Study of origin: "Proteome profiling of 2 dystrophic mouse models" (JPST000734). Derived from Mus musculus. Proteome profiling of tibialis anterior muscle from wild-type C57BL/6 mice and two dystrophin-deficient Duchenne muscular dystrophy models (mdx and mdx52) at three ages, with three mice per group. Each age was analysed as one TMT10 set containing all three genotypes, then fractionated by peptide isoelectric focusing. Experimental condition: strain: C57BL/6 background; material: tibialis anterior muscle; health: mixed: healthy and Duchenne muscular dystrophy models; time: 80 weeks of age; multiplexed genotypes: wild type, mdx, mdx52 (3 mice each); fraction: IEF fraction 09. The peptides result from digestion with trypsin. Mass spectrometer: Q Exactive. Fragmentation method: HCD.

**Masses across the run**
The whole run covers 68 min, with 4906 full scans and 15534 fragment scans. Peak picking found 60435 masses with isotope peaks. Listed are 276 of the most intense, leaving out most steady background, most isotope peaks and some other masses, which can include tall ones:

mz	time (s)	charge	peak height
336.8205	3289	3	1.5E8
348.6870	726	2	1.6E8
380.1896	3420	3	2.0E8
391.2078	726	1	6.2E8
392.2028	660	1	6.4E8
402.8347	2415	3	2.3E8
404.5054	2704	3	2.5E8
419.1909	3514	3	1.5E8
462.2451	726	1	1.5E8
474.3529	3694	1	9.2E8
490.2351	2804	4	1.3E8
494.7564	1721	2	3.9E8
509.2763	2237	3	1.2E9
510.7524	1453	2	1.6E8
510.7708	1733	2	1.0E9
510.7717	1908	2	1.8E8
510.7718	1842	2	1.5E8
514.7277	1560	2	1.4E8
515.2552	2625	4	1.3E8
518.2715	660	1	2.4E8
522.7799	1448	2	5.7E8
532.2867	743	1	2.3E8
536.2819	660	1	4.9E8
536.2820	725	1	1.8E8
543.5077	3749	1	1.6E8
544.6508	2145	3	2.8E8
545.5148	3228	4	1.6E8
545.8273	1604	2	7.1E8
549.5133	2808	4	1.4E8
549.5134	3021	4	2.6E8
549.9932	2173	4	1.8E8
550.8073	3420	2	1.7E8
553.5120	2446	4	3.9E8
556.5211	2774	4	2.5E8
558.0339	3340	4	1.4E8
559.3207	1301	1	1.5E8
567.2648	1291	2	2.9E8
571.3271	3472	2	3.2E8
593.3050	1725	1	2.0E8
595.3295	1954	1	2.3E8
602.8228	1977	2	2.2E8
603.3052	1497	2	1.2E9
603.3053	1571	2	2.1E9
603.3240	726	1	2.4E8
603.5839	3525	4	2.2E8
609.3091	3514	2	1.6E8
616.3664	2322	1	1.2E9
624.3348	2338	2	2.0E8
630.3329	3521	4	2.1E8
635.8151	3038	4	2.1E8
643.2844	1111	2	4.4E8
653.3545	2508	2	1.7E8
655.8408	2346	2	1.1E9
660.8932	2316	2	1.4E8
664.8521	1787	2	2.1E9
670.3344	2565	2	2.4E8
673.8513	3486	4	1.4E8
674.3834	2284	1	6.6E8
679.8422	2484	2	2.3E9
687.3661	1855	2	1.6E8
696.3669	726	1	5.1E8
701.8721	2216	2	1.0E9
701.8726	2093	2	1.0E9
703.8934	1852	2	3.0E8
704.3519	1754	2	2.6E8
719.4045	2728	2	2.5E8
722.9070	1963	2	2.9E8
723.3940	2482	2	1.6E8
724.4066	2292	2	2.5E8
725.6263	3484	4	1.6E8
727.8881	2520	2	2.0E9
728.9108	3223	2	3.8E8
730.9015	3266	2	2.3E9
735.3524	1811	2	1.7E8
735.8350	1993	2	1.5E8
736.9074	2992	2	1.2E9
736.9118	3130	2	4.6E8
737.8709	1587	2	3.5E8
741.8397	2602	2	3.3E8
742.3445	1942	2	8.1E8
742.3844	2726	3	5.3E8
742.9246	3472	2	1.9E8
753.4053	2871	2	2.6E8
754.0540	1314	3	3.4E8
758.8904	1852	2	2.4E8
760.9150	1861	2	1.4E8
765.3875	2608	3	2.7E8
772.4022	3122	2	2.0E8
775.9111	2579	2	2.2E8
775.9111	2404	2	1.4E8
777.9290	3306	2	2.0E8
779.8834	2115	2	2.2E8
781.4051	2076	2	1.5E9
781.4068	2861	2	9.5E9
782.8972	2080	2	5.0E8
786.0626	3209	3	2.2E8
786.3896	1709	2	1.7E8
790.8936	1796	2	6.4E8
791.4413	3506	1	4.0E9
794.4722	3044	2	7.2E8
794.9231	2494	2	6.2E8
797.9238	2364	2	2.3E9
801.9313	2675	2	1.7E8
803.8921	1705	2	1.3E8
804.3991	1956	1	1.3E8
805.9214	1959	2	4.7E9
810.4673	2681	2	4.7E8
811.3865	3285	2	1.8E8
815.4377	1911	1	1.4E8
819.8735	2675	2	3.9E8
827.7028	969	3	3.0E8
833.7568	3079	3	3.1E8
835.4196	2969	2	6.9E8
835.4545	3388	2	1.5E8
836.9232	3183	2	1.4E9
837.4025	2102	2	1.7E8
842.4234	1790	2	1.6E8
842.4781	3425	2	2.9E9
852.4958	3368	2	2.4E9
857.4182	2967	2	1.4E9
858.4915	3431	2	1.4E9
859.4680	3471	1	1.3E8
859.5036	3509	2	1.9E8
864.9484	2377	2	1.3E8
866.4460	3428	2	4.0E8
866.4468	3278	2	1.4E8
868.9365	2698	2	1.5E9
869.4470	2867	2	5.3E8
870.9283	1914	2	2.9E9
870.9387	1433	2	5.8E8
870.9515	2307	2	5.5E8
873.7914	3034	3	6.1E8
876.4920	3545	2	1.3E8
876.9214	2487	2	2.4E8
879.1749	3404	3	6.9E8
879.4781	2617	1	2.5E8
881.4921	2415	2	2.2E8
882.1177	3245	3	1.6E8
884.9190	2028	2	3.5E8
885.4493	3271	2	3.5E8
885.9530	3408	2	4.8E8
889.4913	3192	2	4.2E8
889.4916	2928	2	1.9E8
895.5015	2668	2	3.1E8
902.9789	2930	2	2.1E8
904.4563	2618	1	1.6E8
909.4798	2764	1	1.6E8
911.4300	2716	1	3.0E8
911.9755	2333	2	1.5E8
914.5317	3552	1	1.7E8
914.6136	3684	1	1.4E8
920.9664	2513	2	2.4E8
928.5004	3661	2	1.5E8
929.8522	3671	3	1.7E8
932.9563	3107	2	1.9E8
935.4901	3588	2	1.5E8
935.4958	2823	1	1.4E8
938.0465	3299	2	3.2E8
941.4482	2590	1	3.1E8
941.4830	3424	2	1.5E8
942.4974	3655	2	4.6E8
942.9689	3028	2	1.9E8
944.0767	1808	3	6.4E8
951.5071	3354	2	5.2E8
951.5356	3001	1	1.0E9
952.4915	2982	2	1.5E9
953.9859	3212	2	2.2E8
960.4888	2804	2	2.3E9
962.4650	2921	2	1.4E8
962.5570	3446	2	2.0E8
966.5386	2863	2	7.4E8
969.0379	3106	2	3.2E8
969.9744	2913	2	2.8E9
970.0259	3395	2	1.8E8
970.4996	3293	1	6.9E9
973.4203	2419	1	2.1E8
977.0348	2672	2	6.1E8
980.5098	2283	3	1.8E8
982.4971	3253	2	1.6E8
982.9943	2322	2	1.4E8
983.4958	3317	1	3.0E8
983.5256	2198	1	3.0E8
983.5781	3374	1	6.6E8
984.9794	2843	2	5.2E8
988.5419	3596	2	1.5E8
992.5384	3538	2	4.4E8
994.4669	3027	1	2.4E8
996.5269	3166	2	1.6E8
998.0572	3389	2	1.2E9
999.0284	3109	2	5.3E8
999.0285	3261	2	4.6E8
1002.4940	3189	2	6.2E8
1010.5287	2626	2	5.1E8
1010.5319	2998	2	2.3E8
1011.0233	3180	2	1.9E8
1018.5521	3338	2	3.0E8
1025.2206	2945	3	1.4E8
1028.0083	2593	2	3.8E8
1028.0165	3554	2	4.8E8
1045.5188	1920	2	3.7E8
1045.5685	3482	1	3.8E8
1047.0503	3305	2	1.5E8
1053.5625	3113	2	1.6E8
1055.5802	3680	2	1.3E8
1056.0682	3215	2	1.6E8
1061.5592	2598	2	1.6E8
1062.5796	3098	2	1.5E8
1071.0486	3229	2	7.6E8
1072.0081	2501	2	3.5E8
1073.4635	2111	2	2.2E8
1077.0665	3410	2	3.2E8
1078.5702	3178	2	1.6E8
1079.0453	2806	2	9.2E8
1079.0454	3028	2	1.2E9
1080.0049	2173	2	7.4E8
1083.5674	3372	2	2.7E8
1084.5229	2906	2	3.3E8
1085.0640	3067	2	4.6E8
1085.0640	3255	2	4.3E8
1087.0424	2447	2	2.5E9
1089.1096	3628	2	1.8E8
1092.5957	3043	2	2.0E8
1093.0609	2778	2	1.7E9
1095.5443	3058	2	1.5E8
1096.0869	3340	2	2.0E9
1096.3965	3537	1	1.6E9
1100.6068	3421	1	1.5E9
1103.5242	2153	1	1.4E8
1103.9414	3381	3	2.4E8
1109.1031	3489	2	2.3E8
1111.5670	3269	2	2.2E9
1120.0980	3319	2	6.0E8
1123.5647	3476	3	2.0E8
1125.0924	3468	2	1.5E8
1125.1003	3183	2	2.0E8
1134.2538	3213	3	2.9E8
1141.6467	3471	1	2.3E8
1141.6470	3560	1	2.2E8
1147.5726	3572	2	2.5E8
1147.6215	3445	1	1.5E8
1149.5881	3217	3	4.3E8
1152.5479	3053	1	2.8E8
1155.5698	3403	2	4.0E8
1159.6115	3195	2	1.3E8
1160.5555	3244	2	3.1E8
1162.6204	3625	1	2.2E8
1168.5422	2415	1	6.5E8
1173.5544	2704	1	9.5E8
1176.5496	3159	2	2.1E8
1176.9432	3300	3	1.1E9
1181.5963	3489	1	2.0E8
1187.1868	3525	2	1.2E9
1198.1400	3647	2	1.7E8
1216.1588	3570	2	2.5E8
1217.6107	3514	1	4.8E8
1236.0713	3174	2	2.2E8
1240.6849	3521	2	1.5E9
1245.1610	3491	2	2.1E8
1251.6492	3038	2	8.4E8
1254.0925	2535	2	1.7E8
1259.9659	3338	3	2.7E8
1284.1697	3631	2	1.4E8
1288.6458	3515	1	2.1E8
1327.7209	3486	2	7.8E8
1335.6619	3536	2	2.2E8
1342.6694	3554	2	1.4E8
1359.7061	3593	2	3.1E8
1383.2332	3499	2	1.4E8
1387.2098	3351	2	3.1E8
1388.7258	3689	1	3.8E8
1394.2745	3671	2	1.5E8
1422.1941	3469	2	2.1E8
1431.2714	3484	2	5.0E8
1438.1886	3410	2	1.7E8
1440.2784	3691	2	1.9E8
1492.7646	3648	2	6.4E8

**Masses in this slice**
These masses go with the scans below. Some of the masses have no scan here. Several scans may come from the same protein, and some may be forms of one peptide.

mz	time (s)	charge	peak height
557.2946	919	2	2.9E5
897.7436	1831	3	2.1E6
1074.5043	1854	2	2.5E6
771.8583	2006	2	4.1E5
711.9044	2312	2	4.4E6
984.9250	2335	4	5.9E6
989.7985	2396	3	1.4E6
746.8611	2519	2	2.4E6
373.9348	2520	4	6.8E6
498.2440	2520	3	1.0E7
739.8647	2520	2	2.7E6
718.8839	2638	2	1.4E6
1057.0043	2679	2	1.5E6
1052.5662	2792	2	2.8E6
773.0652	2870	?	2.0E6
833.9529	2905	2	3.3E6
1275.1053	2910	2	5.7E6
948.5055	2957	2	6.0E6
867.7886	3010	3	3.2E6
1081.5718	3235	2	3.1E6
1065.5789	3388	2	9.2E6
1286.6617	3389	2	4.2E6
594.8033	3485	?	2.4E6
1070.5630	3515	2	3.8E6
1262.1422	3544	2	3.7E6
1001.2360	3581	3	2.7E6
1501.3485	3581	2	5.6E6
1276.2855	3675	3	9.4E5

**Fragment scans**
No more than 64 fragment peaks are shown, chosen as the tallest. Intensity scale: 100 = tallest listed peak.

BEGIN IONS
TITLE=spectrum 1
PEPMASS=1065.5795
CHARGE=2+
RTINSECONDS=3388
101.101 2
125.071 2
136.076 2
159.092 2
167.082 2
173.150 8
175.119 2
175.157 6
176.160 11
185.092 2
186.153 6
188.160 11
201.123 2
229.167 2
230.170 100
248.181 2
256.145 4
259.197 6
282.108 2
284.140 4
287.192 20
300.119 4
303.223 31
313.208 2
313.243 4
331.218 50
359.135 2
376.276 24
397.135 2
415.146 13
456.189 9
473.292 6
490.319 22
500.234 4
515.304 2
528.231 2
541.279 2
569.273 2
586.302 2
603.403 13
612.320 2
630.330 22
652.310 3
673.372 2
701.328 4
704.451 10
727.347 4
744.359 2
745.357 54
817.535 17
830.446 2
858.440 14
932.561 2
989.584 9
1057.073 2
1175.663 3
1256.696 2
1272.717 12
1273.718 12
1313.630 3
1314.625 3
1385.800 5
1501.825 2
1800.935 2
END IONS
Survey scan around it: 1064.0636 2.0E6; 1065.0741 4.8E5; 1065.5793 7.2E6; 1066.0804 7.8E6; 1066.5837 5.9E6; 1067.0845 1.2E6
Peak identities: {"y1 +K(+229.16)": 376.28, "y2 +N": 490.32, "y3 +L": 603.40, "y4 +T": 704.45, "y5 +L": 817.54, "y6 +D": 932.56, "y7 +G": 989.58, "y8 +W": 1175.66, "y9 +P": 1272.72, "y10 +L": 1385.80, "b1 +(+229.16)-T": 331.22, "b3 +PS": 515.30, "b4 +D": 630.33, "b5 +D": 745.36, "b6 +L": 858.44, "b10": 1313.63, "y2-NH3": 473.29, "b4-H2O": 612.32, "b5-H2O": 727.35, "a1": 303.22, "a6": 830.45, "parent-NH3^2+": 1057.07, "internal PS-H2O": 167.08, "internal PS": 185.09, "internal PW-CO": 256.15, "internal PSD-H2O": 282.11, "internal PW": 284.14, "internal PSD": 300.12, "internal WGD": 359.14, "internal PSDD": 415.15, "internal PWGD": 456.19, "internal PSDDL": 528.23, "internal PWGDL": 569.27, "imm W": 159.09, "intact tag": 230.17, "y9 isotope": 1273.72, "b10 isotope": 1314.63}
Proposed peptide: (+229.16)-TPSDDLPWGDLTLNK(+229.16), probability 99%

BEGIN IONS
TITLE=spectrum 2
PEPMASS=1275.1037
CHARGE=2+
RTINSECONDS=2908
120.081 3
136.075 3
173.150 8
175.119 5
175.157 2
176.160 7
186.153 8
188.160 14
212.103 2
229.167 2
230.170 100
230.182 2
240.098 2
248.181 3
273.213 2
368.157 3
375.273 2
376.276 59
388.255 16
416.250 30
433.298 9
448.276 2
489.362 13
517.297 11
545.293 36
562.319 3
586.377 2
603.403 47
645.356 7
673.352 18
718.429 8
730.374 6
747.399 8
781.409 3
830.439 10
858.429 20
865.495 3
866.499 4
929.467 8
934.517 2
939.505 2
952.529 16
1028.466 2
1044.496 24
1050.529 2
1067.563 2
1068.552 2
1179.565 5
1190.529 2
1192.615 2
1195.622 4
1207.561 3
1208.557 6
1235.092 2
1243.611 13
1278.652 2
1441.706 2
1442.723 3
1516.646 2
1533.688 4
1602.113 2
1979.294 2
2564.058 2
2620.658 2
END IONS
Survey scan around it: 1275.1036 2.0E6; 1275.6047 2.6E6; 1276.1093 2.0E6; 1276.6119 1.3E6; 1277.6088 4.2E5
Peak identities: {"y1 +K(+229.16)": 376.28, "y2 +I": 489.36, "y3 +N": 603.40, "y4 +D": 718.43, "y5 +F": 865.50, "y6 +S": 952.53, "y7 +D": 1067.56, "y9 +GA": 1195.62, "b1 +(+229.16)-W": 416.25, "b2 +E": 545.29, "b3 +Q": 673.35, "b4 +G": 730.37, "b5 +Q": 858.43, "b6 +A": 929.47, "b7 +D": 1044.50, "b8 +Y": 1207.56, "y3-NH3": 586.38, "y6-H2O": 934.52, "y7-NH3": 1050.53, "y10-CH4SO": 1278.65, "b8-NH3": 1190.53, "b12-CH4SO": 1533.69, "a1": 388.26, "a2": 517.30, "a3": 645.36, "a5": 830.44, "a8": 1179.57, "imm F": 120.08, "imm Y": 136.08, "intact tag": 230.17}
Proposed peptide: (+229.16)-WEQGQADYM(+15.99)GADSFDNIK(+229.16), probability 99%

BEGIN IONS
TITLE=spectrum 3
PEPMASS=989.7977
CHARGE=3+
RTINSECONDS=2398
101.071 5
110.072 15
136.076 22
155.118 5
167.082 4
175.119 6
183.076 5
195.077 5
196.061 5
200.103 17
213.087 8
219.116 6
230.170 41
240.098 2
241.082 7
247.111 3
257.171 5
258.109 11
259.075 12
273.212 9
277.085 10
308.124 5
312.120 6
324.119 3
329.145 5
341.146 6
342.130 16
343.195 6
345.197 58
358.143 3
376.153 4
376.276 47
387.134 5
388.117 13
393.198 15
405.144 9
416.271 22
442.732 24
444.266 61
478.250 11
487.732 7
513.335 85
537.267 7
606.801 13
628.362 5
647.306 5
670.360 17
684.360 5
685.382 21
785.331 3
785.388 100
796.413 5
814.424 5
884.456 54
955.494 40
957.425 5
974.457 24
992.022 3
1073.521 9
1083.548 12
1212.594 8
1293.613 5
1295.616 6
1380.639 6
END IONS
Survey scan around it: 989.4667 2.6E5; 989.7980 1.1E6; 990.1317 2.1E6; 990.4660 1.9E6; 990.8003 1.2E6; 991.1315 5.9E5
Peak identities: {"y1 +K(+229.16)": 376.28, "y2 +H": 513.34, "y2^2+": 257.17, "y3 +D": 628.36, "y4 +G": 685.38, "y4^2+": 343.20, "y5 +E": 814.42, "y6 +C(+57.02)": 974.46, "y6^2+": 487.73, "y7 +V": 1073.52, "y7^2+": 537.27, "y9 +GY": 1293.61, "y9^2+": 647.31, "y10 +S": 1380.64, "b1 +(+229.16)-D": 345.20, "b2 +V": 444.27, "b4 +PE": 670.36, "b5 +D": 785.39, "b6 +V": 884.46, "b7 +A": 955.49, "b8 +Q": 1083.55, "b9 +E": 1212.59, "y5-H2O": 796.41, "y6-NH3": 957.43, "a2": 416.27, "internal AQ": 200.10, "internal M(+15.99)V-CO": 219.12, "internal QE-H2O": 240.10, "internal M(+15.99)V": 247.11, "internal QE": 258.11, "internal EM(+15.99)-H2O": 259.08, "internal EM(+15.99)": 277.09, "internal SGY": 308.12, "internal PED-H2O": 324.12, "internal AQE": 329.15, "internal PED": 342.13, "internal EM(+15.99)V-H2O": 358.14, "internal EM(+15.99)V": 376.15, "internal QEM(+15.99)-H2O": 387.13, "internal QEM(+15.99)": 405.14, "imm Q": 101.07, "imm H": 110.07, "imm Y": 136.08, "intact tag": 230.17}
Proposed peptide: (+229.16)-DVPEDVAQEM(+15.99)VESGYVC(+57.02)EGDHK(+229.16), probability 99%

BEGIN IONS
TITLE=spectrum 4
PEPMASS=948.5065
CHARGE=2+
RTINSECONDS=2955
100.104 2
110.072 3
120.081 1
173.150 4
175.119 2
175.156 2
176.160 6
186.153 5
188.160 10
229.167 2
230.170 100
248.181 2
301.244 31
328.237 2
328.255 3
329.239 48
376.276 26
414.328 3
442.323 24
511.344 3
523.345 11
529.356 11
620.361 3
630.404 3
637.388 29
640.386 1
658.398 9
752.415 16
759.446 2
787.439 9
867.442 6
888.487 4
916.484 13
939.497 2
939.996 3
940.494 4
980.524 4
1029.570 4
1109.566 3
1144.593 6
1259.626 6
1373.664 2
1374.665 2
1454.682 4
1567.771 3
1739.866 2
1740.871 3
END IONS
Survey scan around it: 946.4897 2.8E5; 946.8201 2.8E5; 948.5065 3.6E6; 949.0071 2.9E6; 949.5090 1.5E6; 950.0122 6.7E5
Peak identities: {"y1 +K(+229.16)": 376.28, "y2 +F": 523.35, "y3 +N": 637.39, "y4 +D": 752.42, "y5 +D": 867.44, "y6 +I": 980.52, "y7 +E": 1109.57, "y10 +SEE": 1454.68, "y11 +L": 1567.77, "b1 +(+229.16)-V": 329.24, "b2 +L": 442.32, "b3 +S": 529.36, "b4 +E": 658.40, "b5 +E": 787.44, "b6 +E": 916.48, "b7 +I": 1029.57, "b8 +D": 1144.59, "b9 +D": 1259.63, "b10 +N": 1373.66, "y3-NH3": 620.36, "b3-H2O": 511.34, "b4-H2O": 640.39, "a1": 301.24, "a2": 414.33, "a4": 630.40, "a5": 759.45, "a6": 888.49, "parent-H2O^2+": 939.50, "parent-NH3^2+": 940.00, "imm F": 120.08, "intact tag": 230.17, "parent-NH3^2+ isotope": 940.49, "b10 isotope": 1374.67}
Proposed peptide: (+229.16)-VLSEEEIDDNFK(+229.16), probability 99%

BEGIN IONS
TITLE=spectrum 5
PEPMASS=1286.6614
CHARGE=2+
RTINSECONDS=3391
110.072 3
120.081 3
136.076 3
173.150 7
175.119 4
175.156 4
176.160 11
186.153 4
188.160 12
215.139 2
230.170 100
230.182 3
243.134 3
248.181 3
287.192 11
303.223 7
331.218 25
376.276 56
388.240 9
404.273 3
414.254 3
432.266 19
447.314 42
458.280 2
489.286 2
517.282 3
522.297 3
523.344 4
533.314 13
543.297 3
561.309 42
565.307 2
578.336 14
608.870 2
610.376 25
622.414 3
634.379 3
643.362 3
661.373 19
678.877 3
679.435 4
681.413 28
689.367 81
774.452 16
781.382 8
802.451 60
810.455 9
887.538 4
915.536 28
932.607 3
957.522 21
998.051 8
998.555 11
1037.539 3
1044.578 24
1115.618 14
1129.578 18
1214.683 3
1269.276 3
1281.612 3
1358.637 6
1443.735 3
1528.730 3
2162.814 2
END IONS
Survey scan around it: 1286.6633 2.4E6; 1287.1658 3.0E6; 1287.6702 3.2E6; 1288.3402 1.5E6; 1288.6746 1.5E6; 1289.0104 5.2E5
Peak identities: {"y1 +K(+229.16)": 376.28, "y2 +A": 447.31, "y3 +Y": 610.38, "y4 +A": 681.41, "y5 +E": 810.46, "y6 +F": 957.52, "y8 +GD": 1129.58, "y10 +NN(+0.98)": 1358.64, "b1 +(+229.16)-T": 331.22, "b2 +T": 432.27, "b3 +E": 561.31, "b4 +Q": 689.37, "b5 +L": 802.45, "b6 +I": 915.54, "b7 +E": 1044.58, "b8 +A": 1115.62, "b9 +V": 1214.68, "b2-H2O": 414.25, "b3-H2O": 543.30, "a1": 303.22, "a2": 404.27, "a3": 533.31, "a4": 661.37, "a5": 774.45, "a6": 887.54, "internal IE-CO": 215.14, "internal IE": 243.13, "imm F": 120.08, "imm Y": 136.08, "intact tag": 230.17}
Proposed peptide: (+229.16)-TTEQLIEAVNN(+0.98)GDFEAYAK(+229.16), probability 98%

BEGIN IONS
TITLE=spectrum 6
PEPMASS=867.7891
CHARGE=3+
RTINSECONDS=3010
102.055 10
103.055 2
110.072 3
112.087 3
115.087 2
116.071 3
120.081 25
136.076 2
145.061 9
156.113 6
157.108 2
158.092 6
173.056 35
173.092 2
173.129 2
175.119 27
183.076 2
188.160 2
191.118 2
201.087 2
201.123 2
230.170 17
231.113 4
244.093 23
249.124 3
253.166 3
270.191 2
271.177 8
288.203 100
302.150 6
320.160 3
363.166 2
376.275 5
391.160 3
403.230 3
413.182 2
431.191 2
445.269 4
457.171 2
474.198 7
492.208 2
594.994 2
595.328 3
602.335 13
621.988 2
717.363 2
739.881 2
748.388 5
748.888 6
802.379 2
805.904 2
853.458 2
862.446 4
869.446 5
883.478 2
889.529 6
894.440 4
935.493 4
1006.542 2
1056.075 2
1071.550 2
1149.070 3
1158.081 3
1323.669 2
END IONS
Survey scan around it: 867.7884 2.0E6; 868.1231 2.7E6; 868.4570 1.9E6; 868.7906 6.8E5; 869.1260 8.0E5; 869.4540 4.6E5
Peak identities: no ion series assigned
Proposed peptide: unidentified

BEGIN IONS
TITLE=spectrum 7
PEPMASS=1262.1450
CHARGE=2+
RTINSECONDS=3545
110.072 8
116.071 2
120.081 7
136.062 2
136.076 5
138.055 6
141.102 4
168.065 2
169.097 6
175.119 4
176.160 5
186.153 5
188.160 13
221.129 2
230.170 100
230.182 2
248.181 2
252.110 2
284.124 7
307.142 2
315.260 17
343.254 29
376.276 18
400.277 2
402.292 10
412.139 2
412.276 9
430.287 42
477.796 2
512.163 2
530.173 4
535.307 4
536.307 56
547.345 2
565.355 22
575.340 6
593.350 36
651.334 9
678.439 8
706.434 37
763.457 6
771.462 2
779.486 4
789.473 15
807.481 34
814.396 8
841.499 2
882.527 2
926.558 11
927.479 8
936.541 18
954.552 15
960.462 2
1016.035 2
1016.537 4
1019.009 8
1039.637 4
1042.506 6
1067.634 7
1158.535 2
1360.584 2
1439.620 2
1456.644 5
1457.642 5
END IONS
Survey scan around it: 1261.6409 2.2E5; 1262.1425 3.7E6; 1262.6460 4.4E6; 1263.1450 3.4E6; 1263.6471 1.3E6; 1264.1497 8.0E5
Peak identities: {"y1 +K(+229.16)": 376.28, "y2 +C(+57.02)": 536.31, "y3 +D": 651.33, "y4 +Y": 814.40, "y5 +I": 927.48, "y6 +D": 1042.51, "y10": 1456.64, "b1 +(+229.16)-L": 343.25, "b2 +S": 430.29, "b3 +Y": 593.35, "b4 +L": 706.43, "b5 +T": 807.48, "b6 +F": 954.55, "b7 +I": 1067.63, "y10-NH3": 1439.62, "b2-H2O": 412.28, "b3-H2O": 575.34, "b5-H2O": 789.47, "b6-H2O": 936.54, "a1": 315.26, "a2": 402.29, "a3": 565.36, "a4": 678.44, "a5": 779.49, "a6": 926.56, "a7": 1039.64, "internal PSDDD": 530.17, "imm F": 120.08, "imm Y": 136.08, "intact tag": 230.17, "y10 isotope": 1457.64}
Proposed peptide: (+229.16)-LSYLTFIPSDDDIYDC(+57.02)K(+229.16), probability 99%

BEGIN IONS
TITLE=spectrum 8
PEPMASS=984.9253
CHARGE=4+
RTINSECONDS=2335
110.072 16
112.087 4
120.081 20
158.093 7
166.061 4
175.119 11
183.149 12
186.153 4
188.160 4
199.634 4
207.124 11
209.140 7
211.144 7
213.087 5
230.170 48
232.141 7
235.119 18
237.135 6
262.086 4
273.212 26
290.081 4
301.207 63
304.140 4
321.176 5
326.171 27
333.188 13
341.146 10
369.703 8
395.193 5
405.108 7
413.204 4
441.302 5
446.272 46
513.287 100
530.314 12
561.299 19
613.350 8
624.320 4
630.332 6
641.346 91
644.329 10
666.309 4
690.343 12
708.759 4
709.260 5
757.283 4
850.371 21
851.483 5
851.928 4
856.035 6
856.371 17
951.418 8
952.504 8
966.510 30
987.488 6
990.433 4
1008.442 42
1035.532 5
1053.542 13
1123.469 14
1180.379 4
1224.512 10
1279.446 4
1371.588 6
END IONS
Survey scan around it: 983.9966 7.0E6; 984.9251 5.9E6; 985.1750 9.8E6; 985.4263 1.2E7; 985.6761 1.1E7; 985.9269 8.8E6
Peak identities: {"y1 +R": 175.12, "y2 +G": 232.14, "y3 +T": 333.19, "y4 +L": 446.27, "y5 +D": 561.30, "y6 +E": 690.34, "y7 +C(+57.02)": 850.37, "y8 +T": 951.42, "y9 +G": 1008.44, "y10 +D": 1123.47, "y11 +T": 1224.51, "y12 +F": 1371.59, "b1 +(+229.16)-A": 301.21, "b3 +PD": 513.29, "b4 +Q": 641.35, "b6 +PL": 851.48, "b7 +D": 966.51, "b8 +S": 1053.54, "b10^2+ +PH": 644.33, "b13^2+ +VC(+57.02)R": 851.93, "b20^3+": 856.04, "y1-NH3": 158.09, "y9-H2O": 990.43, "b4-NH3": 624.32, "b8-H2O": 1035.53, "a1": 273.21, "a4": 613.35, "internal PL-CO": 183.15, "internal PH-CO": 207.12, "internal HV-CO": 209.14, "internal PL": 211.14, "internal PD": 213.09, "internal PH": 235.12, "internal HV": 237.14, "internal TC(+57.02)": 262.09, "internal C(+57.02)E": 290.08, "internal PLD": 326.17, "internal PDQ": 341.15, "internal DC(+57.02)E": 405.11, "internal PLDS": 413.20, "internal PDQPLD": 666.31, "imm H": 110.07, "imm R-NH3": 112.09, "imm F": 120.08, "intact tag": 230.17, "b20^3+ isotope": 856.37}
Proposed peptide: (+229.16)-APDQPLDSPHVC(+57.02)RPC(+57.02)DC(+57.02)ESDFTDGTC(+57.02)EDLTGR, probability 99%

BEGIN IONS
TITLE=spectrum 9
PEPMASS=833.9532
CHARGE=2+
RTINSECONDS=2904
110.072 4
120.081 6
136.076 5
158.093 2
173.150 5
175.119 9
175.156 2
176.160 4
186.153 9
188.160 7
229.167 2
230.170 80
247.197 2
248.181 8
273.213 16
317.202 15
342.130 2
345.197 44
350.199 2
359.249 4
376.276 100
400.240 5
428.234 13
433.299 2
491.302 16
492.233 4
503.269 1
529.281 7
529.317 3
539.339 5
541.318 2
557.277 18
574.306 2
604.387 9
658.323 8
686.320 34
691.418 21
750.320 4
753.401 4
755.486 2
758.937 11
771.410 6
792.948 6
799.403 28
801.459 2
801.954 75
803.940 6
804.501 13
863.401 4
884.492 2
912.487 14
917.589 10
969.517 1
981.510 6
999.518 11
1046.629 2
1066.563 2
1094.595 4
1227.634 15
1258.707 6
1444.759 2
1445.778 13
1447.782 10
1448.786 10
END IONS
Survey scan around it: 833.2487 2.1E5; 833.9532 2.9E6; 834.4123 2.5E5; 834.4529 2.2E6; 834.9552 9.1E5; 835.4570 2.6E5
Peak identities: {"y1 +K(+229.16)": 376.28, "y2 +D": 491.30, "y3 +L": 604.39, "y4 +S": 691.42, "y5 +L": 804.50, "y6 +L": 917.59, "y7 +E": 1046.63, "b1 +(+229.16)-D": 345.20, "b2 +M(+15.99)": 492.23, "b4 +EE": 750.32, "b5 +L": 863.40, "y1-NH3": 359.25, "y9-CH4SO": 1258.71, "b2-CH4SO": 428.23, "b3-CH4SO": 557.28, "b4-CH4SO": 686.32, "b5-CH4SO": 799.40, "b6-CH4SO": 912.49, "b7-CH4SO": 999.52, "b9-CH4SO": 1227.63, "a1": 317.20, "parent-CH4SO^2+": 801.95, "intact tag": 230.17}
Proposed peptide: (+229.16)-DM(+15.99)EELLSLDK(+229.16), probability 99%

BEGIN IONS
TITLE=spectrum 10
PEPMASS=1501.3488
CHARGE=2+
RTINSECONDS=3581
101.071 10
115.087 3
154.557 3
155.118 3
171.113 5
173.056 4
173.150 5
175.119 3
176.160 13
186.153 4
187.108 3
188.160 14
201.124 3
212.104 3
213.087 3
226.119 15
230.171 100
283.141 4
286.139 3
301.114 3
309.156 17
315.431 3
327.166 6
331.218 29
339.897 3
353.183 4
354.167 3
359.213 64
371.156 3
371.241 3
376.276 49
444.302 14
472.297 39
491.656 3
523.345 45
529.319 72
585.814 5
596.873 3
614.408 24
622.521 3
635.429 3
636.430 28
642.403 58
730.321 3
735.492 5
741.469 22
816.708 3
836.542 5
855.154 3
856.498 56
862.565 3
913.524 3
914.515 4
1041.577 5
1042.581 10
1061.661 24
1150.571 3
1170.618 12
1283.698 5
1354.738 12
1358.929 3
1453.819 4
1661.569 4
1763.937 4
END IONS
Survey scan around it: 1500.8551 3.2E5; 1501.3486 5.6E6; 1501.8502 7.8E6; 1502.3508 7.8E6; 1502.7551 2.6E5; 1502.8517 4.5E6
Peak identities: {"y1 +K(+229.16)": 376.28, "y2 +F": 523.35, "y3 +L": 636.43, "y4 +V": 735.49, "y5 +T": 836.54, "y7 +PQ": 1061.66, "b1 +(+229.16)-E": 359.21, "b2 +L": 472.30, "b3 +G": 529.32, "b4 +L": 642.40, "b5 +V": 741.47, "b6 +D": 856.50, "b7 +G": 913.52, "b8 +Q": 1041.58, "b9 +E": 1170.62, "b10 +L": 1283.70, "b11 +A": 1354.74, "b12 +V": 1453.82, "a1": 331.22, "a2": 444.30, "a4": 614.41, "internal LG": 171.11, "internal DG": 173.06, "internal VT": 201.12, "internal PQ": 226.12, "internal VAD": 286.14, "internal DGQ": 301.11, "internal TPQ-H2O": 309.16, "internal TPQ": 327.17, "imm Q": 101.07, "intact tag": 230.17}
Proposed peptide: (+229.16)-ELGLVDGQELAVADVTTPQTVLFK(+229.16), probability 99%

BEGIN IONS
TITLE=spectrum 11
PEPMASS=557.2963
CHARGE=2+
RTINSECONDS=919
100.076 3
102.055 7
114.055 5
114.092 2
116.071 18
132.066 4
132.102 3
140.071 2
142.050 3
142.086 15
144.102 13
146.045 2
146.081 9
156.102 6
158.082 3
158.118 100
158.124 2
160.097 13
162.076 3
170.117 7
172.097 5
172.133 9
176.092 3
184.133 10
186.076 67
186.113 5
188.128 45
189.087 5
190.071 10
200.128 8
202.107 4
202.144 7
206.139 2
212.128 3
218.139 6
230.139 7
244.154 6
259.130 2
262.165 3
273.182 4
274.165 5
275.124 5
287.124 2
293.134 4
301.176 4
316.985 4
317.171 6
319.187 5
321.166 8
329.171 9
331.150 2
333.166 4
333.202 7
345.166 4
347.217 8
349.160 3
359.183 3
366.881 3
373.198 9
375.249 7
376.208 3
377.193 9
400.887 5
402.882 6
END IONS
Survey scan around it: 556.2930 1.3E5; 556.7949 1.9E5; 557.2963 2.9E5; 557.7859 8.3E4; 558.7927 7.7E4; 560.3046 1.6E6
Peak identities: no ion series assigned
Proposed peptide: unknown

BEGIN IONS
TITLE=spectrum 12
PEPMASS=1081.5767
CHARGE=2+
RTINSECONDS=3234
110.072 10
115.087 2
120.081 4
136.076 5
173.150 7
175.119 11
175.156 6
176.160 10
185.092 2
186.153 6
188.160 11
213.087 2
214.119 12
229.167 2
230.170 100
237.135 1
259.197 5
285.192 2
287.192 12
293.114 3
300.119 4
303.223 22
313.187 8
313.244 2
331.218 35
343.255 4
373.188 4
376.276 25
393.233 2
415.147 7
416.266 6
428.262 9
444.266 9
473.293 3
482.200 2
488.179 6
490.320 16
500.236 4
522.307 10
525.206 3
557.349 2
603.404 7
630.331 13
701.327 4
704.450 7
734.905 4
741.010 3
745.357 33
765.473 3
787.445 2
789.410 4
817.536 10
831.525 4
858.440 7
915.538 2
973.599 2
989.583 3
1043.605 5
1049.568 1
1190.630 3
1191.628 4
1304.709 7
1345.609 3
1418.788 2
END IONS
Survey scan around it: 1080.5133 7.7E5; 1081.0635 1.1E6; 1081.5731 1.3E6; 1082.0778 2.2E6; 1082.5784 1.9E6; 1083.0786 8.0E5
Against scan 1, this peptide measures about 31.99 Da heavier. The peaks in common include that scan's b5, b6, y1, y2, y3, y4, y5 and y7. Moved by the same mass: scan 1's b10 to 1345.61, y9 to 1304.71.
Peak identities: {"y1 +K(+229.16)": 376.28, "y2 +N": 490.32, "y3 +L": 603.40, "y4 +T": 704.45, "y5 +L": 817.54, "y7 +GD": 989.58, "y9 +PW(+31.99)": 1304.71, "b1 +(+229.16)-T": 331.22, "b4 +PSD": 630.33, "b5 +D": 745.36, "b6 +L": 858.44, "b10": 1345.61, "y2-NH3": 473.29, "y6-NH3": 915.54, "y8-NH3": 1190.63, "a1": 303.22, "internal PSD": 300.12, "internal PSDD": 415.15, "internal PW(+31.99)GD": 488.18, "intact tag": 230.17, "y8-NH3 isotope": 1191.63}
Proposed peptide: (+229.16)-TPSDDLPW(+31.99)GDLTLNK(+229.16), probability 90%

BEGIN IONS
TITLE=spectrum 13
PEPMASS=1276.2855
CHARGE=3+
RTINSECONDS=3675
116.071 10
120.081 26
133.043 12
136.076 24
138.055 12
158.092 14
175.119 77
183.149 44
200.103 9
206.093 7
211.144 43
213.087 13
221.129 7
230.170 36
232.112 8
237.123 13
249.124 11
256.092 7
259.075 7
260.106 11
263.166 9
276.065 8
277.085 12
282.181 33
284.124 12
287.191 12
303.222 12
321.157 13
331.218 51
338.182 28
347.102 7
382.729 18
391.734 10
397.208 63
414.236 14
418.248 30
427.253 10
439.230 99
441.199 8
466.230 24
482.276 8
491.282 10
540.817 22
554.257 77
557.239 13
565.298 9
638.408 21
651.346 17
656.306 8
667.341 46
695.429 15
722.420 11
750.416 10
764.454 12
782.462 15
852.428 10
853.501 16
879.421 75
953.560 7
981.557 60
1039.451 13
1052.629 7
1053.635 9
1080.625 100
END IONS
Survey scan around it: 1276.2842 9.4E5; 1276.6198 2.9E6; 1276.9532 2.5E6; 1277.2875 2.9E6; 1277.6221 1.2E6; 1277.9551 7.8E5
Peak identities: {"y1 +R": 175.12, "y2 +Y": 338.18, "y3 +T": 439.23, "y4 +D": 554.26, "y5 +I": 667.34, "y7 +PD": 879.42, "y8 +C(+57.02)": 1039.45, "b1 +(+229.16)-T": 331.22, "b4 +PPL": 638.41, "b5 +G": 695.43, "b6 +S": 782.46, "b7 +A": 853.50, "b8 +Q": 981.56, "b9 +V": 1080.63, "y1-NH3": 158.09, "y2-NH3": 321.16, "b6-H2O": 764.45, "a1": 303.22, "a8": 953.56, "a9": 1052.63, "internal PL-CO": 183.15, "internal AQ": 200.10, "internal PL": 211.14, "internal PD": 213.09, "internal TF-CO": 221.13, "internal C(+57.02)V-CO": 232.11, "internal TF": 249.12, "internal M(+15.99)E-H2O": 259.08, "internal C(+57.02)V": 260.11, "internal DC(+57.02)": 276.07, "internal M(+15.99)E": 277.09, "internal PLA": 282.18, "internal ADC(+57.02)": 347.10, "internal PLAD": 397.21, "internal PDID": 441.20, "internal PLADC(+57.02)": 557.24, "internal PLADC(+57.02)V": 656.31, "imm F": 120.08, "imm C(cam)": 133.04, "imm Y": 136.08, "intact tag": 230.17, "a9 isotope": 1053.64}
Proposed peptide: (+229.16)-TPPLGSAQVPLADC(+57.02)VLTFLAM(+15.99)EC(+57.02)AC(+57.02)PDIDTYR, probability 90%

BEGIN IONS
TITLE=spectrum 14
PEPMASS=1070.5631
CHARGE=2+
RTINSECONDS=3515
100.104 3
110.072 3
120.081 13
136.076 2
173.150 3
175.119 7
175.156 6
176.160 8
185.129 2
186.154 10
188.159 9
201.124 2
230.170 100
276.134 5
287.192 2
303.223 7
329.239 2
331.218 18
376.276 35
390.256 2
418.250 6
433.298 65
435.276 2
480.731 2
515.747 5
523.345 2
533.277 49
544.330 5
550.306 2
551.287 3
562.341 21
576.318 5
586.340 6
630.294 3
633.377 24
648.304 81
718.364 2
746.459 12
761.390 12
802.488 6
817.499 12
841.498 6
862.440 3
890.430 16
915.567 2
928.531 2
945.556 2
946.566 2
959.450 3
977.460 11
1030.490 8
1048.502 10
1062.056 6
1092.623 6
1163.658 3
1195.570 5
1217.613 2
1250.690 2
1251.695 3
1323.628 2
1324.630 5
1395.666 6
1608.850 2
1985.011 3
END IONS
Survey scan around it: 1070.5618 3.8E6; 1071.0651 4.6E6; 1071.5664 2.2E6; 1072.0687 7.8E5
Peak identities: {"y1 +K(+229.16)": 376.28, "y2 +G": 433.30, "y3 +E": 562.34, "y4 +A": 633.38, "y5 +L": 746.46, "y6 +A": 817.50, "y7 +Q": 945.56, "y8 +F": 1092.62, "y9 +A": 1163.66, "y10 +S": 1250.69, "b1 +(+229.16)-T": 331.22, "b2 +S": 418.25, "b3 +D": 533.28, "b4 +D": 648.30, "b5 +I": 761.39, "b6 +E": 890.43, "b7 +S": 977.46, "b8 +A": 1048.50, "b9 +F": 1195.57, "b10 +Q": 1323.63, "y3-H2O": 544.33, "y7-NH3": 928.53, "b4-H2O": 630.29, "b7-H2O": 959.45, "b8-H2O": 1030.49, "a1": 303.22, "a2": 390.26, "a6": 862.44, "parent-NH3^2+": 1062.06, "internal AL": 185.13, "internal FQ": 276.13, "imm F": 120.08, "intact tag": 230.17, "y7 isotope": 946.57, "y10 isotope": 1251.70}
Proposed peptide: (+229.16)-TSDDIESAFQALAEGK(+229.16), probability 99%

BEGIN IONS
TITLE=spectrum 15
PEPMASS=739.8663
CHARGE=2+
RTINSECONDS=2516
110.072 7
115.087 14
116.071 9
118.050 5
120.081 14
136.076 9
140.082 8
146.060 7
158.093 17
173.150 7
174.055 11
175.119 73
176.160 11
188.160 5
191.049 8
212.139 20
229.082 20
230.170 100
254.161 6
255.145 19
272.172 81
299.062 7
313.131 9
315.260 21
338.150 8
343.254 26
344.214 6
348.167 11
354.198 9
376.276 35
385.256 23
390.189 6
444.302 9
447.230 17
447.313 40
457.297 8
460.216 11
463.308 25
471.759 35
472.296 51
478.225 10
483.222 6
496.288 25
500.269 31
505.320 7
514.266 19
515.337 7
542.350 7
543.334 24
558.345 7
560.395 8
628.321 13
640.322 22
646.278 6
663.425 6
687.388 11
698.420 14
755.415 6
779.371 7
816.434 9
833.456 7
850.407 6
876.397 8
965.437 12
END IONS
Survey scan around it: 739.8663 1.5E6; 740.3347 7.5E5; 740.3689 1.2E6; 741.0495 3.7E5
Peak identities: {"y1 +R": 175.12, "y2 +P": 272.17, "y3 +L": 385.26, "b1 +(+229.16)-L": 343.25, "b2 +E": 472.30, "b3 +A": 543.33, "b5 +PD(+23.96)": 779.37, "b6 +A": 850.41, "b7 +D": 965.44, "y1-NH3": 158.09, "y2-H2O": 254.16, "y2-NH3": 255.15, "y4-H2O": 496.29, "a1": 315.26, "a2": 444.30, "a3": 515.34, "intact tag": 230.17}
Proposed peptide: (+229.16)-LEAPDADELPR, carrying an aluminium ion in place of three protons (+23.958 Da) at an undetermined site, probability 90%

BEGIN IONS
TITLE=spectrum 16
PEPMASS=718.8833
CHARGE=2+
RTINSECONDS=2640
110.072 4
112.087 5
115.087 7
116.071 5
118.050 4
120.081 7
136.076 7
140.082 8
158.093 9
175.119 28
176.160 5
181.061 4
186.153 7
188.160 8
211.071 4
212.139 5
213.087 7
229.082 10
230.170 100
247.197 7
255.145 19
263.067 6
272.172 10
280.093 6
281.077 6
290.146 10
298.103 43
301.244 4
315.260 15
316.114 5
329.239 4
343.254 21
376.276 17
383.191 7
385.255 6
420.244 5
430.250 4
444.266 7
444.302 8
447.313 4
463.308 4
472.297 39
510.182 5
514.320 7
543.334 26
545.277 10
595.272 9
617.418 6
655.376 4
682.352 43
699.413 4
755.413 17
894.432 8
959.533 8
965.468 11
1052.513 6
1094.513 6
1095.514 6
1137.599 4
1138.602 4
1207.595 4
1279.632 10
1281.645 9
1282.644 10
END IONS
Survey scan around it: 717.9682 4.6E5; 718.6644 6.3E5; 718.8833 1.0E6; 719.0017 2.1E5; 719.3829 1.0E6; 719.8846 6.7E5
Relative to scan 15, this peptide measures about 41.97 Da lighter. The peaks in common include that scan's b1, b2, b3, y1, y2 and y3.
Peak identities: {"y1 +R": 175.12, "y2 +P": 272.17, "y3 +L": 385.26, "y6 +AD(-18.01)E": 682.35, "y8 +PD": 894.43, "y9 +A": 965.47, "y10 +E": 1094.51, "b1 +(+229.16)-L": 343.25, "b2 +E": 472.30, "b3 +A": 543.33, "b5 +PD": 755.41, "b8 +AD(-18.01)E": 1052.51, "y1-NH3": 158.09, "y2-NH3": 255.15, "a1": 315.26, "a2": 444.30, "internal AD(-18.01)E-H2O": 280.09, "internal AD(-18.01)E": 298.10, "internal PDAD(-18.01)E": 510.18, "imm R-NH3": 112.09, "intact tag": 230.17, "y10 isotope": 1095.51}
Proposed peptide: (+229.16)-LEAPDAD(-18.01)ELPR, probability 75%; else (+229.16)-LEAPDADE(-18.01)LPR, probability 10%

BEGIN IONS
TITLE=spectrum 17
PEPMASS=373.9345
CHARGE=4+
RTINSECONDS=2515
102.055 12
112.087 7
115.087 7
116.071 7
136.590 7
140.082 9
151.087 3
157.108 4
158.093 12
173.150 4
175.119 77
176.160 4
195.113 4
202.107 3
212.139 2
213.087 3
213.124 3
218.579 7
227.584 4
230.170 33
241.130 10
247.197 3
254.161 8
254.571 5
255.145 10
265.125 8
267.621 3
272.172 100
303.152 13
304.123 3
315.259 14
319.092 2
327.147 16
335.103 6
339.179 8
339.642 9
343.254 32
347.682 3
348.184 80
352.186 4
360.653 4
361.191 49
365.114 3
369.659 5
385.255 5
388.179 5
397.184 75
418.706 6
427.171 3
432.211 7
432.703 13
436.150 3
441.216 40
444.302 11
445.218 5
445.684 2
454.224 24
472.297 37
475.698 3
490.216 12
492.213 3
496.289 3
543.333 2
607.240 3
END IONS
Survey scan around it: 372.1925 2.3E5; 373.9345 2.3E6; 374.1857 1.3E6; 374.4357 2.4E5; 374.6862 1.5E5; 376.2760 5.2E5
Against scan 15, this peptide measures about 13.99 Da heavier. Recurring here: scan 15's b1, b2, b3, y1, y2 and y3.
Peak identities: {"y1 +R": 175.12, "y2 +P": 272.17, "y2^2+": 136.59, "y3 +L": 385.26, "y7^2+": 427.17, "y8^2+ +P": 475.70, "b1 +(+229.16)-L": 343.25, "b2 +E": 472.30, "b3 +A": 543.33, "y1-H2O": 157.11, "y1-NH3": 158.09, "y2-H2O": 254.16, "y2-NH3": 255.15, "y4-H2O": 496.29, "a1": 315.26, "a2": 444.30, "imm E": 102.06, "imm R-NH3": 112.09, "intact tag": 230.17}
Proposed peptide: (+229.16)-LEAPDADELPR, carrying a calcium ion in place of two protons (+37.947 Da) at an undetermined site, probability 90%

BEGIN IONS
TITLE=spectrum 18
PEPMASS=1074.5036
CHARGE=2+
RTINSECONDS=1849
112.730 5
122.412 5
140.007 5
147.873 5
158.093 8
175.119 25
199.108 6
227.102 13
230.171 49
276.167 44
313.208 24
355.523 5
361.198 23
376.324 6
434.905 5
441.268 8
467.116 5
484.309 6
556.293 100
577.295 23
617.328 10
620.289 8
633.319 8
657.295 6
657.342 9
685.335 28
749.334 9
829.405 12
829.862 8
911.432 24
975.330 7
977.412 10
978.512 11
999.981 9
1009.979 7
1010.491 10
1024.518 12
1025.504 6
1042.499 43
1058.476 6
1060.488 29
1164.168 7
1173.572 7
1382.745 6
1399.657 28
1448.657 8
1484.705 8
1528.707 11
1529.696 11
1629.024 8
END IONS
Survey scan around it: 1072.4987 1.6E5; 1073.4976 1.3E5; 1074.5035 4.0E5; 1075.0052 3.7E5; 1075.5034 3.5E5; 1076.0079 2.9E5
Peak identities: {"y1 +R": 175.12, "y2 +T": 276.17, "y5 +ATE": 577.30, "y10": 1060.49, "y11 +L": 1173.57, "y13 +PE": 1399.66, "y14 +E": 1528.71, "b3 +(+229.16)-M(+15.99)QD": 620.29, "b4 +E": 749.33, "y1-NH3": 158.09, "b2-CH4SO": 441.27, "b3-CH4SO": 556.29, "b4-CH4SO": 685.34, "b6-CH4SO": 911.43, "b7-CH4SO": 1024.52, "parent-CH4SO^2+": 1042.50, "intact tag": 230.17}
Proposed peptide: (+229.16)-M(+15.99)QDEPELP(+15.99)GSPEATETR, probability 35%

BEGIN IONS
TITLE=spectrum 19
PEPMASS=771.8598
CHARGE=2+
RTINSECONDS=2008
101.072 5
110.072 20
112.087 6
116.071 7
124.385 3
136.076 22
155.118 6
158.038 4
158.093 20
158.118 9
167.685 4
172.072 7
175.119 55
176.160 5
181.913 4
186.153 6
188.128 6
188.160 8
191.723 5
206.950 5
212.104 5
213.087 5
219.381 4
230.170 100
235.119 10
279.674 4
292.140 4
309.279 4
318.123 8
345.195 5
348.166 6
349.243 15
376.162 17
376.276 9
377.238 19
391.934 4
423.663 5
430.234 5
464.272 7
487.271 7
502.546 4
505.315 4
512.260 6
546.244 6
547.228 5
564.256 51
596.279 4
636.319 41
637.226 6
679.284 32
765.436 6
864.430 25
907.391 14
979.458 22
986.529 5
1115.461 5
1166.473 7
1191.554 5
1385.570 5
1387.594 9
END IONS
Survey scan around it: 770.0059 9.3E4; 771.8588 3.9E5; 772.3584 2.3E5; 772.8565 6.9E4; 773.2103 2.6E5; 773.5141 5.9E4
Peak identities: {"y1 +R": 175.12, "y4 +QTC(+57.02)": 564.26, "y5 +D": 679.28, "y7 +LD": 907.39, "y10 +SGD": 1166.47, "b1 +(+229.16)-F": 377.24, "b2 +S": 464.27, "b4 +GD": 636.32, "b6 +LD": 864.43, "b7 +D": 979.46, "y1-NH3": 158.09, "y2-NH3": 318.12, "y4-H2O": 546.24, "y4-NH3": 547.23, "a1": 349.24, "imm Q": 101.07, "imm R-NH3": 112.09, "intact tag": 230.17}
Proposed peptide: (+229.16)-FSGDLDDQTC(+57.02)R, probability 99%

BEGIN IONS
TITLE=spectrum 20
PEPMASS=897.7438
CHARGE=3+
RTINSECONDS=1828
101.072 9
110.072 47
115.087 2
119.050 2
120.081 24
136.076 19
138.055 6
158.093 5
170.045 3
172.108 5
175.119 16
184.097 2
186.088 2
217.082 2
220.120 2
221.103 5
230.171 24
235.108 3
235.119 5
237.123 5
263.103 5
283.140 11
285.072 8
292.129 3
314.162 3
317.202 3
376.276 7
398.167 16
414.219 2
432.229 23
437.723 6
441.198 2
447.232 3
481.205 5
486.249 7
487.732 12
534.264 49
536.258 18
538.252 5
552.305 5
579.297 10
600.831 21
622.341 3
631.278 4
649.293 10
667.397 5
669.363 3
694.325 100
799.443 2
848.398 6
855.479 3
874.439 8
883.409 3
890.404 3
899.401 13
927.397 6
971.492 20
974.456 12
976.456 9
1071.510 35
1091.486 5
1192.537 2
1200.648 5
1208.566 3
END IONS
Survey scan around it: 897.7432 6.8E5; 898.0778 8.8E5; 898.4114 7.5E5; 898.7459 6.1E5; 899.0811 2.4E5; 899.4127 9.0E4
Peak identities: {"y1 +R": 175.12, "y4 +SGQ": 447.23, "y5 +S": 534.26, "y6 +D": 649.29, "y8 +PK(+100.02)": 974.46, "y8^2+": 487.73, "y9 +P": 1071.51, "y9^2+": 536.26, "y10 +H": 1208.57, "b1 +(+229.16)-S": 317.20, "b2 +D": 432.23, "b3 +F": 579.30, "b4 +D": 694.33, "b6 +PG": 848.40, "b7 +Q": 976.46, "b8 +D": 1091.49, "b9 +T": 1192.54, "y1-NH3": 158.09, "y6-H2O": 631.28, "b2-H2O": 414.22, "b14-NH3^2+": 899.40, "internal GQ": 186.09, "internal DT": 217.08, "internal DF-CO": 235.11, "internal HP": 235.12, "internal DF": 263.10, "internal PGQ": 283.14, "internal YQ": 292.13, "internal DPGQ": 398.17, "internal PK(+100.02)D": 441.20, "internal PPK(+100.02)D": 538.25, "imm Q": 101.07, "imm H": 110.07, "imm F": 120.08, "imm Y": 136.08, "intact tag": 230.17}
Proposed peptide: (+229.16)-SDFDPGQDTYQHPPK(+100.02)DSSGQR, probability 90%

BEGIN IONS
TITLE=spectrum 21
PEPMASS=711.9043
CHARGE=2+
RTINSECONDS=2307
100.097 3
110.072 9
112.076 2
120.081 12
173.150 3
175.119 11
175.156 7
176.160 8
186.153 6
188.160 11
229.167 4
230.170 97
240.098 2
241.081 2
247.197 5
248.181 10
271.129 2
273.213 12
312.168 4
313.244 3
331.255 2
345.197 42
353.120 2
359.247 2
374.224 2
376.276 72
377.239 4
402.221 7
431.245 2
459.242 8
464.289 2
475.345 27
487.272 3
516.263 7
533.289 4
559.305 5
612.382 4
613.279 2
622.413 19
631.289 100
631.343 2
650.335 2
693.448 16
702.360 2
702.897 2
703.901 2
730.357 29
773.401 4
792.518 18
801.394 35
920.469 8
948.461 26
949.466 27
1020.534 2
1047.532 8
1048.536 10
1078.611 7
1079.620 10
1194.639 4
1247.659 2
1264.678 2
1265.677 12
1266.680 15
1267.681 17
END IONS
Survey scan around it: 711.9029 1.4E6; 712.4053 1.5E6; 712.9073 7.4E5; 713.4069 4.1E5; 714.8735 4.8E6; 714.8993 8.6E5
Peak identities: {"y1 +K(+229.16)": 376.28, "y2 +V": 475.35, "y3 +F": 622.41, "y4 +A": 693.45, "y5 +V": 792.52, "y9": 1078.61, "b1 +(+229.16)-D": 345.20, "b2 +G": 402.22, "b3 +G": 459.24, "b4 +G": 516.26, "b5 +D": 631.29, "b6 +V": 730.36, "b7 +A": 801.39, "b8 +F": 948.46, "b9 +V": 1047.53, "y1-NH3": 359.25, "b5-H2O": 613.28, "a2": 374.22, "a3": 431.25, "a6": 702.36, "a7": 773.40, "a8": 920.47, "parent-H2O^2+": 702.90, "imm F": 120.08, "intact tag": 230.17, "b8 isotope": 949.47, "b9 isotope": 1048.54}
Proposed peptide: (+229.16)-DGGGDVAFVK(+229.16), probability 99%

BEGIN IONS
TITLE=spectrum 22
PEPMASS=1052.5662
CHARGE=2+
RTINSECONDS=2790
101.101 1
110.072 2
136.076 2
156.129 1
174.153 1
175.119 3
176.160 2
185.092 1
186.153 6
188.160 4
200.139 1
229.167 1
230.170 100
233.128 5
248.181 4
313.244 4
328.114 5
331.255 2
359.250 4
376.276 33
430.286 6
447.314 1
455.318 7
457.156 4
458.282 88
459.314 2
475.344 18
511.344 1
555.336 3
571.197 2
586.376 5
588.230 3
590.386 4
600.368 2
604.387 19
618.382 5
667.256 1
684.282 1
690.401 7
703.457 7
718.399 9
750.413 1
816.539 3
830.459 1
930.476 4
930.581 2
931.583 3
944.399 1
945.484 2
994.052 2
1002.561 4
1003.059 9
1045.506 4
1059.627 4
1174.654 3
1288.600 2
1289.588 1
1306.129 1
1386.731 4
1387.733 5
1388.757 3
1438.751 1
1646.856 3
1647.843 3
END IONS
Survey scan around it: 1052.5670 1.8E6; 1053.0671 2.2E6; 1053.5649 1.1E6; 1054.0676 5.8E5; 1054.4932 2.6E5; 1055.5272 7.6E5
Peak identities: {"y1 +K(+229.16)": 376.28, "y2 +V": 475.34, "y3 +E": 604.39, "y4 +V": 703.46, "y5 +L": 816.54, "y6 +N": 930.58, "y7 +E": 1059.63, "y8 +D": 1174.65, "y10 +PD": 1386.73, "y12 +PY": 1646.86, "b1 +(+229.16)-K(+100.02)": 458.28, "b2 +P": 555.34, "b3 +Y": 718.40, "b5 +PD": 930.48, "b6 +D": 1045.51, "b8 +EN": 1288.60, "y1-NH3": 359.25, "y3-H2O": 586.38, "a1": 430.29, "a3": 690.40, "internal PDD": 328.11, "internal PDDE": 457.16, "internal PDDEN": 571.20, "internal PYPDD": 588.23, "internal PDDENL": 684.28, "imm Y": 136.08, "intact tag": 230.17, "y10 isotope": 1387.73}
Proposed peptide: (+229.16)-K(+100.02)PYPDDENLVEVK(+229.16), probability 90%

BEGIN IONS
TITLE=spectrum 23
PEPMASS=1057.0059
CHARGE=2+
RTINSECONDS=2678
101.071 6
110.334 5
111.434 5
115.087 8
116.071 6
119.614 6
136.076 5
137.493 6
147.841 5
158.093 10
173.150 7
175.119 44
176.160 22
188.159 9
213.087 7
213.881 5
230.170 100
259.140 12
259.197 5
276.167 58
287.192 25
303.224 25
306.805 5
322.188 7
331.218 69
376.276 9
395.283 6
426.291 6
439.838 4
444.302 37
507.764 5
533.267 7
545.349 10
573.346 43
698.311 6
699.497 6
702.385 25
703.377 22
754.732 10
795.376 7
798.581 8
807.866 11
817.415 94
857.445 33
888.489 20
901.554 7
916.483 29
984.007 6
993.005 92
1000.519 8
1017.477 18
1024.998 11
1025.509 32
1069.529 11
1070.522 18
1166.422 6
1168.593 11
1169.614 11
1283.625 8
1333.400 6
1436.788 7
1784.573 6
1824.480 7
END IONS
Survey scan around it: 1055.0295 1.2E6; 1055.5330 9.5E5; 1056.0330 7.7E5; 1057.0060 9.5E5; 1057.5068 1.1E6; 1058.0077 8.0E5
Peak identities: {"y1 +R": 175.12, "y2 +T": 276.17, "y4 +QE": 533.27, "y6 +GI": 703.38, "b1 +(+229.16)-T": 331.22, "b2 +L": 444.30, "b3 +E": 573.35, "b4 +E": 702.39, "b5 +D": 817.42, "b6 +V": 916.48, "y1-NH3": 158.09, "y2-NH3": 259.14, "y8-CH4SO": 857.45, "b2-H2O": 426.29, "a1": 303.22, "a3": 545.35, "a6": 888.49, "parent-CH4SO^2+": 1025.00, "imm Q": 101.07, "intact tag": 230.17}
Proposed peptide: (+229.16)-TLEEDVM(+15.99)EAM(+15.99)GIQETR, probability 99%

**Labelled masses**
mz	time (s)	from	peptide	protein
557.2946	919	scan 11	unassigned	-
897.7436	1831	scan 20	(+229.16)-SDFDPGQDTYQHPPK(+100.02)DSSGQR	Aco2
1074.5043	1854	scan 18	(+229.16)-M(+15.99)QDEPELP(+15.99)GSPEATETR (only a guess)	Jsrp1, if the peptide is right
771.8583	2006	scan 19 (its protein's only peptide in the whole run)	(+229.16)-FSGDLDDQTC(+57.02)R	Ssb (rests on one peptide)
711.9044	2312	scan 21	(+229.16)-DGGGDVAFVK(+229.16)	Tf
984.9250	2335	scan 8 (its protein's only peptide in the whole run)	(+229.16)-APDQPLDSPHVC(+57.02)RPC(+57.02)DC(+57.02)ESDFTDGTC(+57.02)EDLTGR	Lama5 (rests on one peptide)
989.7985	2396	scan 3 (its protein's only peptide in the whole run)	(+229.16)-DVPEDVAQEM(+15.99)VESGYVC(+57.02)EGDHK(+229.16)	Wnk1 (rests on one peptide)
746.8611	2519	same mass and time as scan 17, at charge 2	(+229.16)-LEAPDADELPR, carrying a calcium ion in place of two protons (+37.947 Da) at an undetermined site	Aco2
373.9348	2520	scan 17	(+229.16)-LEAPDADELPR and a calcium ion in place of two protons (+37.947 Da), position not fixed by the fragments	Aco2
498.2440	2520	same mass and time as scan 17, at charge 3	(+229.16)-LEAPDADELPR and a calcium ion in place of two protons (+37.947 Da), position not fixed by the fragments	Aco2
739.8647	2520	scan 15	(+229.16)-LEAPDADELPR plus an aluminium ion in place of three protons (+23.958 Da), site not determined	Aco2
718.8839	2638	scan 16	(+229.16)-LEAPDAD(-18.01)ELPR (site uncertain)	Aco2
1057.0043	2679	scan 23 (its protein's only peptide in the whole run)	(+229.16)-TLEEDVM(+15.99)EAM(+15.99)GIQETR	Mrpl24 (rests on one peptide)
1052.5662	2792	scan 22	(+229.16)-K(+100.02)PYPDDENLVEVK(+229.16)	Npepps
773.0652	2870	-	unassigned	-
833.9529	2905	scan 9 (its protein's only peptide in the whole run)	(+229.16)-DM(+15.99)EELLSLDK(+229.16)	Akr1e2 (rests on one peptide)
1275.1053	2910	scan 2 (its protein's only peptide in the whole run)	(+229.16)-WEQGQADYM(+15.99)GADSFDNIK(+229.16)	Gyg1 (rests on one peptide)
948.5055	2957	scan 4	(+229.16)-VLSEEEIDDNFK(+229.16)	Capn1
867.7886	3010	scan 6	unassigned	-
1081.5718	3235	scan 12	(+229.16)-TPSDDLPW(+31.99)GDLTLNK(+229.16)	Jsrp1
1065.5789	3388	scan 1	(+229.16)-TPSDDLPWGDLTLNK(+229.16)	Jsrp1
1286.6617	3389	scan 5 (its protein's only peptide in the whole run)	(+229.16)-TTEQLIEAVNN(+0.98)GDFEAYAK(+229.16)	Camk2b (rests on one peptide)
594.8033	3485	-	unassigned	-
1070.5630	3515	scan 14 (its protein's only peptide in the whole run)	(+229.16)-TSDDIESAFQALAEGK(+229.16)	Spta1 (rests on one peptide)
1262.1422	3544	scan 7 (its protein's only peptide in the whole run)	(+229.16)-LSYLTFIPSDDDIYDC(+57.02)K(+229.16)	H2-Aa (or a close relative) (rests on one peptide)
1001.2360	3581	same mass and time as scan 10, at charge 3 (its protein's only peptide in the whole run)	(+229.16)-ELGLVDGQELAVADVTTPQTVLFK(+229.16)	Uba3 (rests on one peptide)
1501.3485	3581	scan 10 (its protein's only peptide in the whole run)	(+229.16)-ELGLVDGQELAVADVTTPQTVLFK(+229.16)	Uba3 (rests on one peptide)
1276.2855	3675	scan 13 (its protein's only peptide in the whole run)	(+229.16)-TPPLGSAQVPLADC(+57.02)VLTFLAM(+15.99)EC(+57.02)AC(+57.02)PDIDTYR	Inmt (rests on one peptide)

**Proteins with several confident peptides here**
- Scans 15, 16, 17 and 20: 2 peptides of Aconitate hydratase, mitochondrial (Aco2, Q99KI0). These scans cover residues 524-555 of its 780 residues.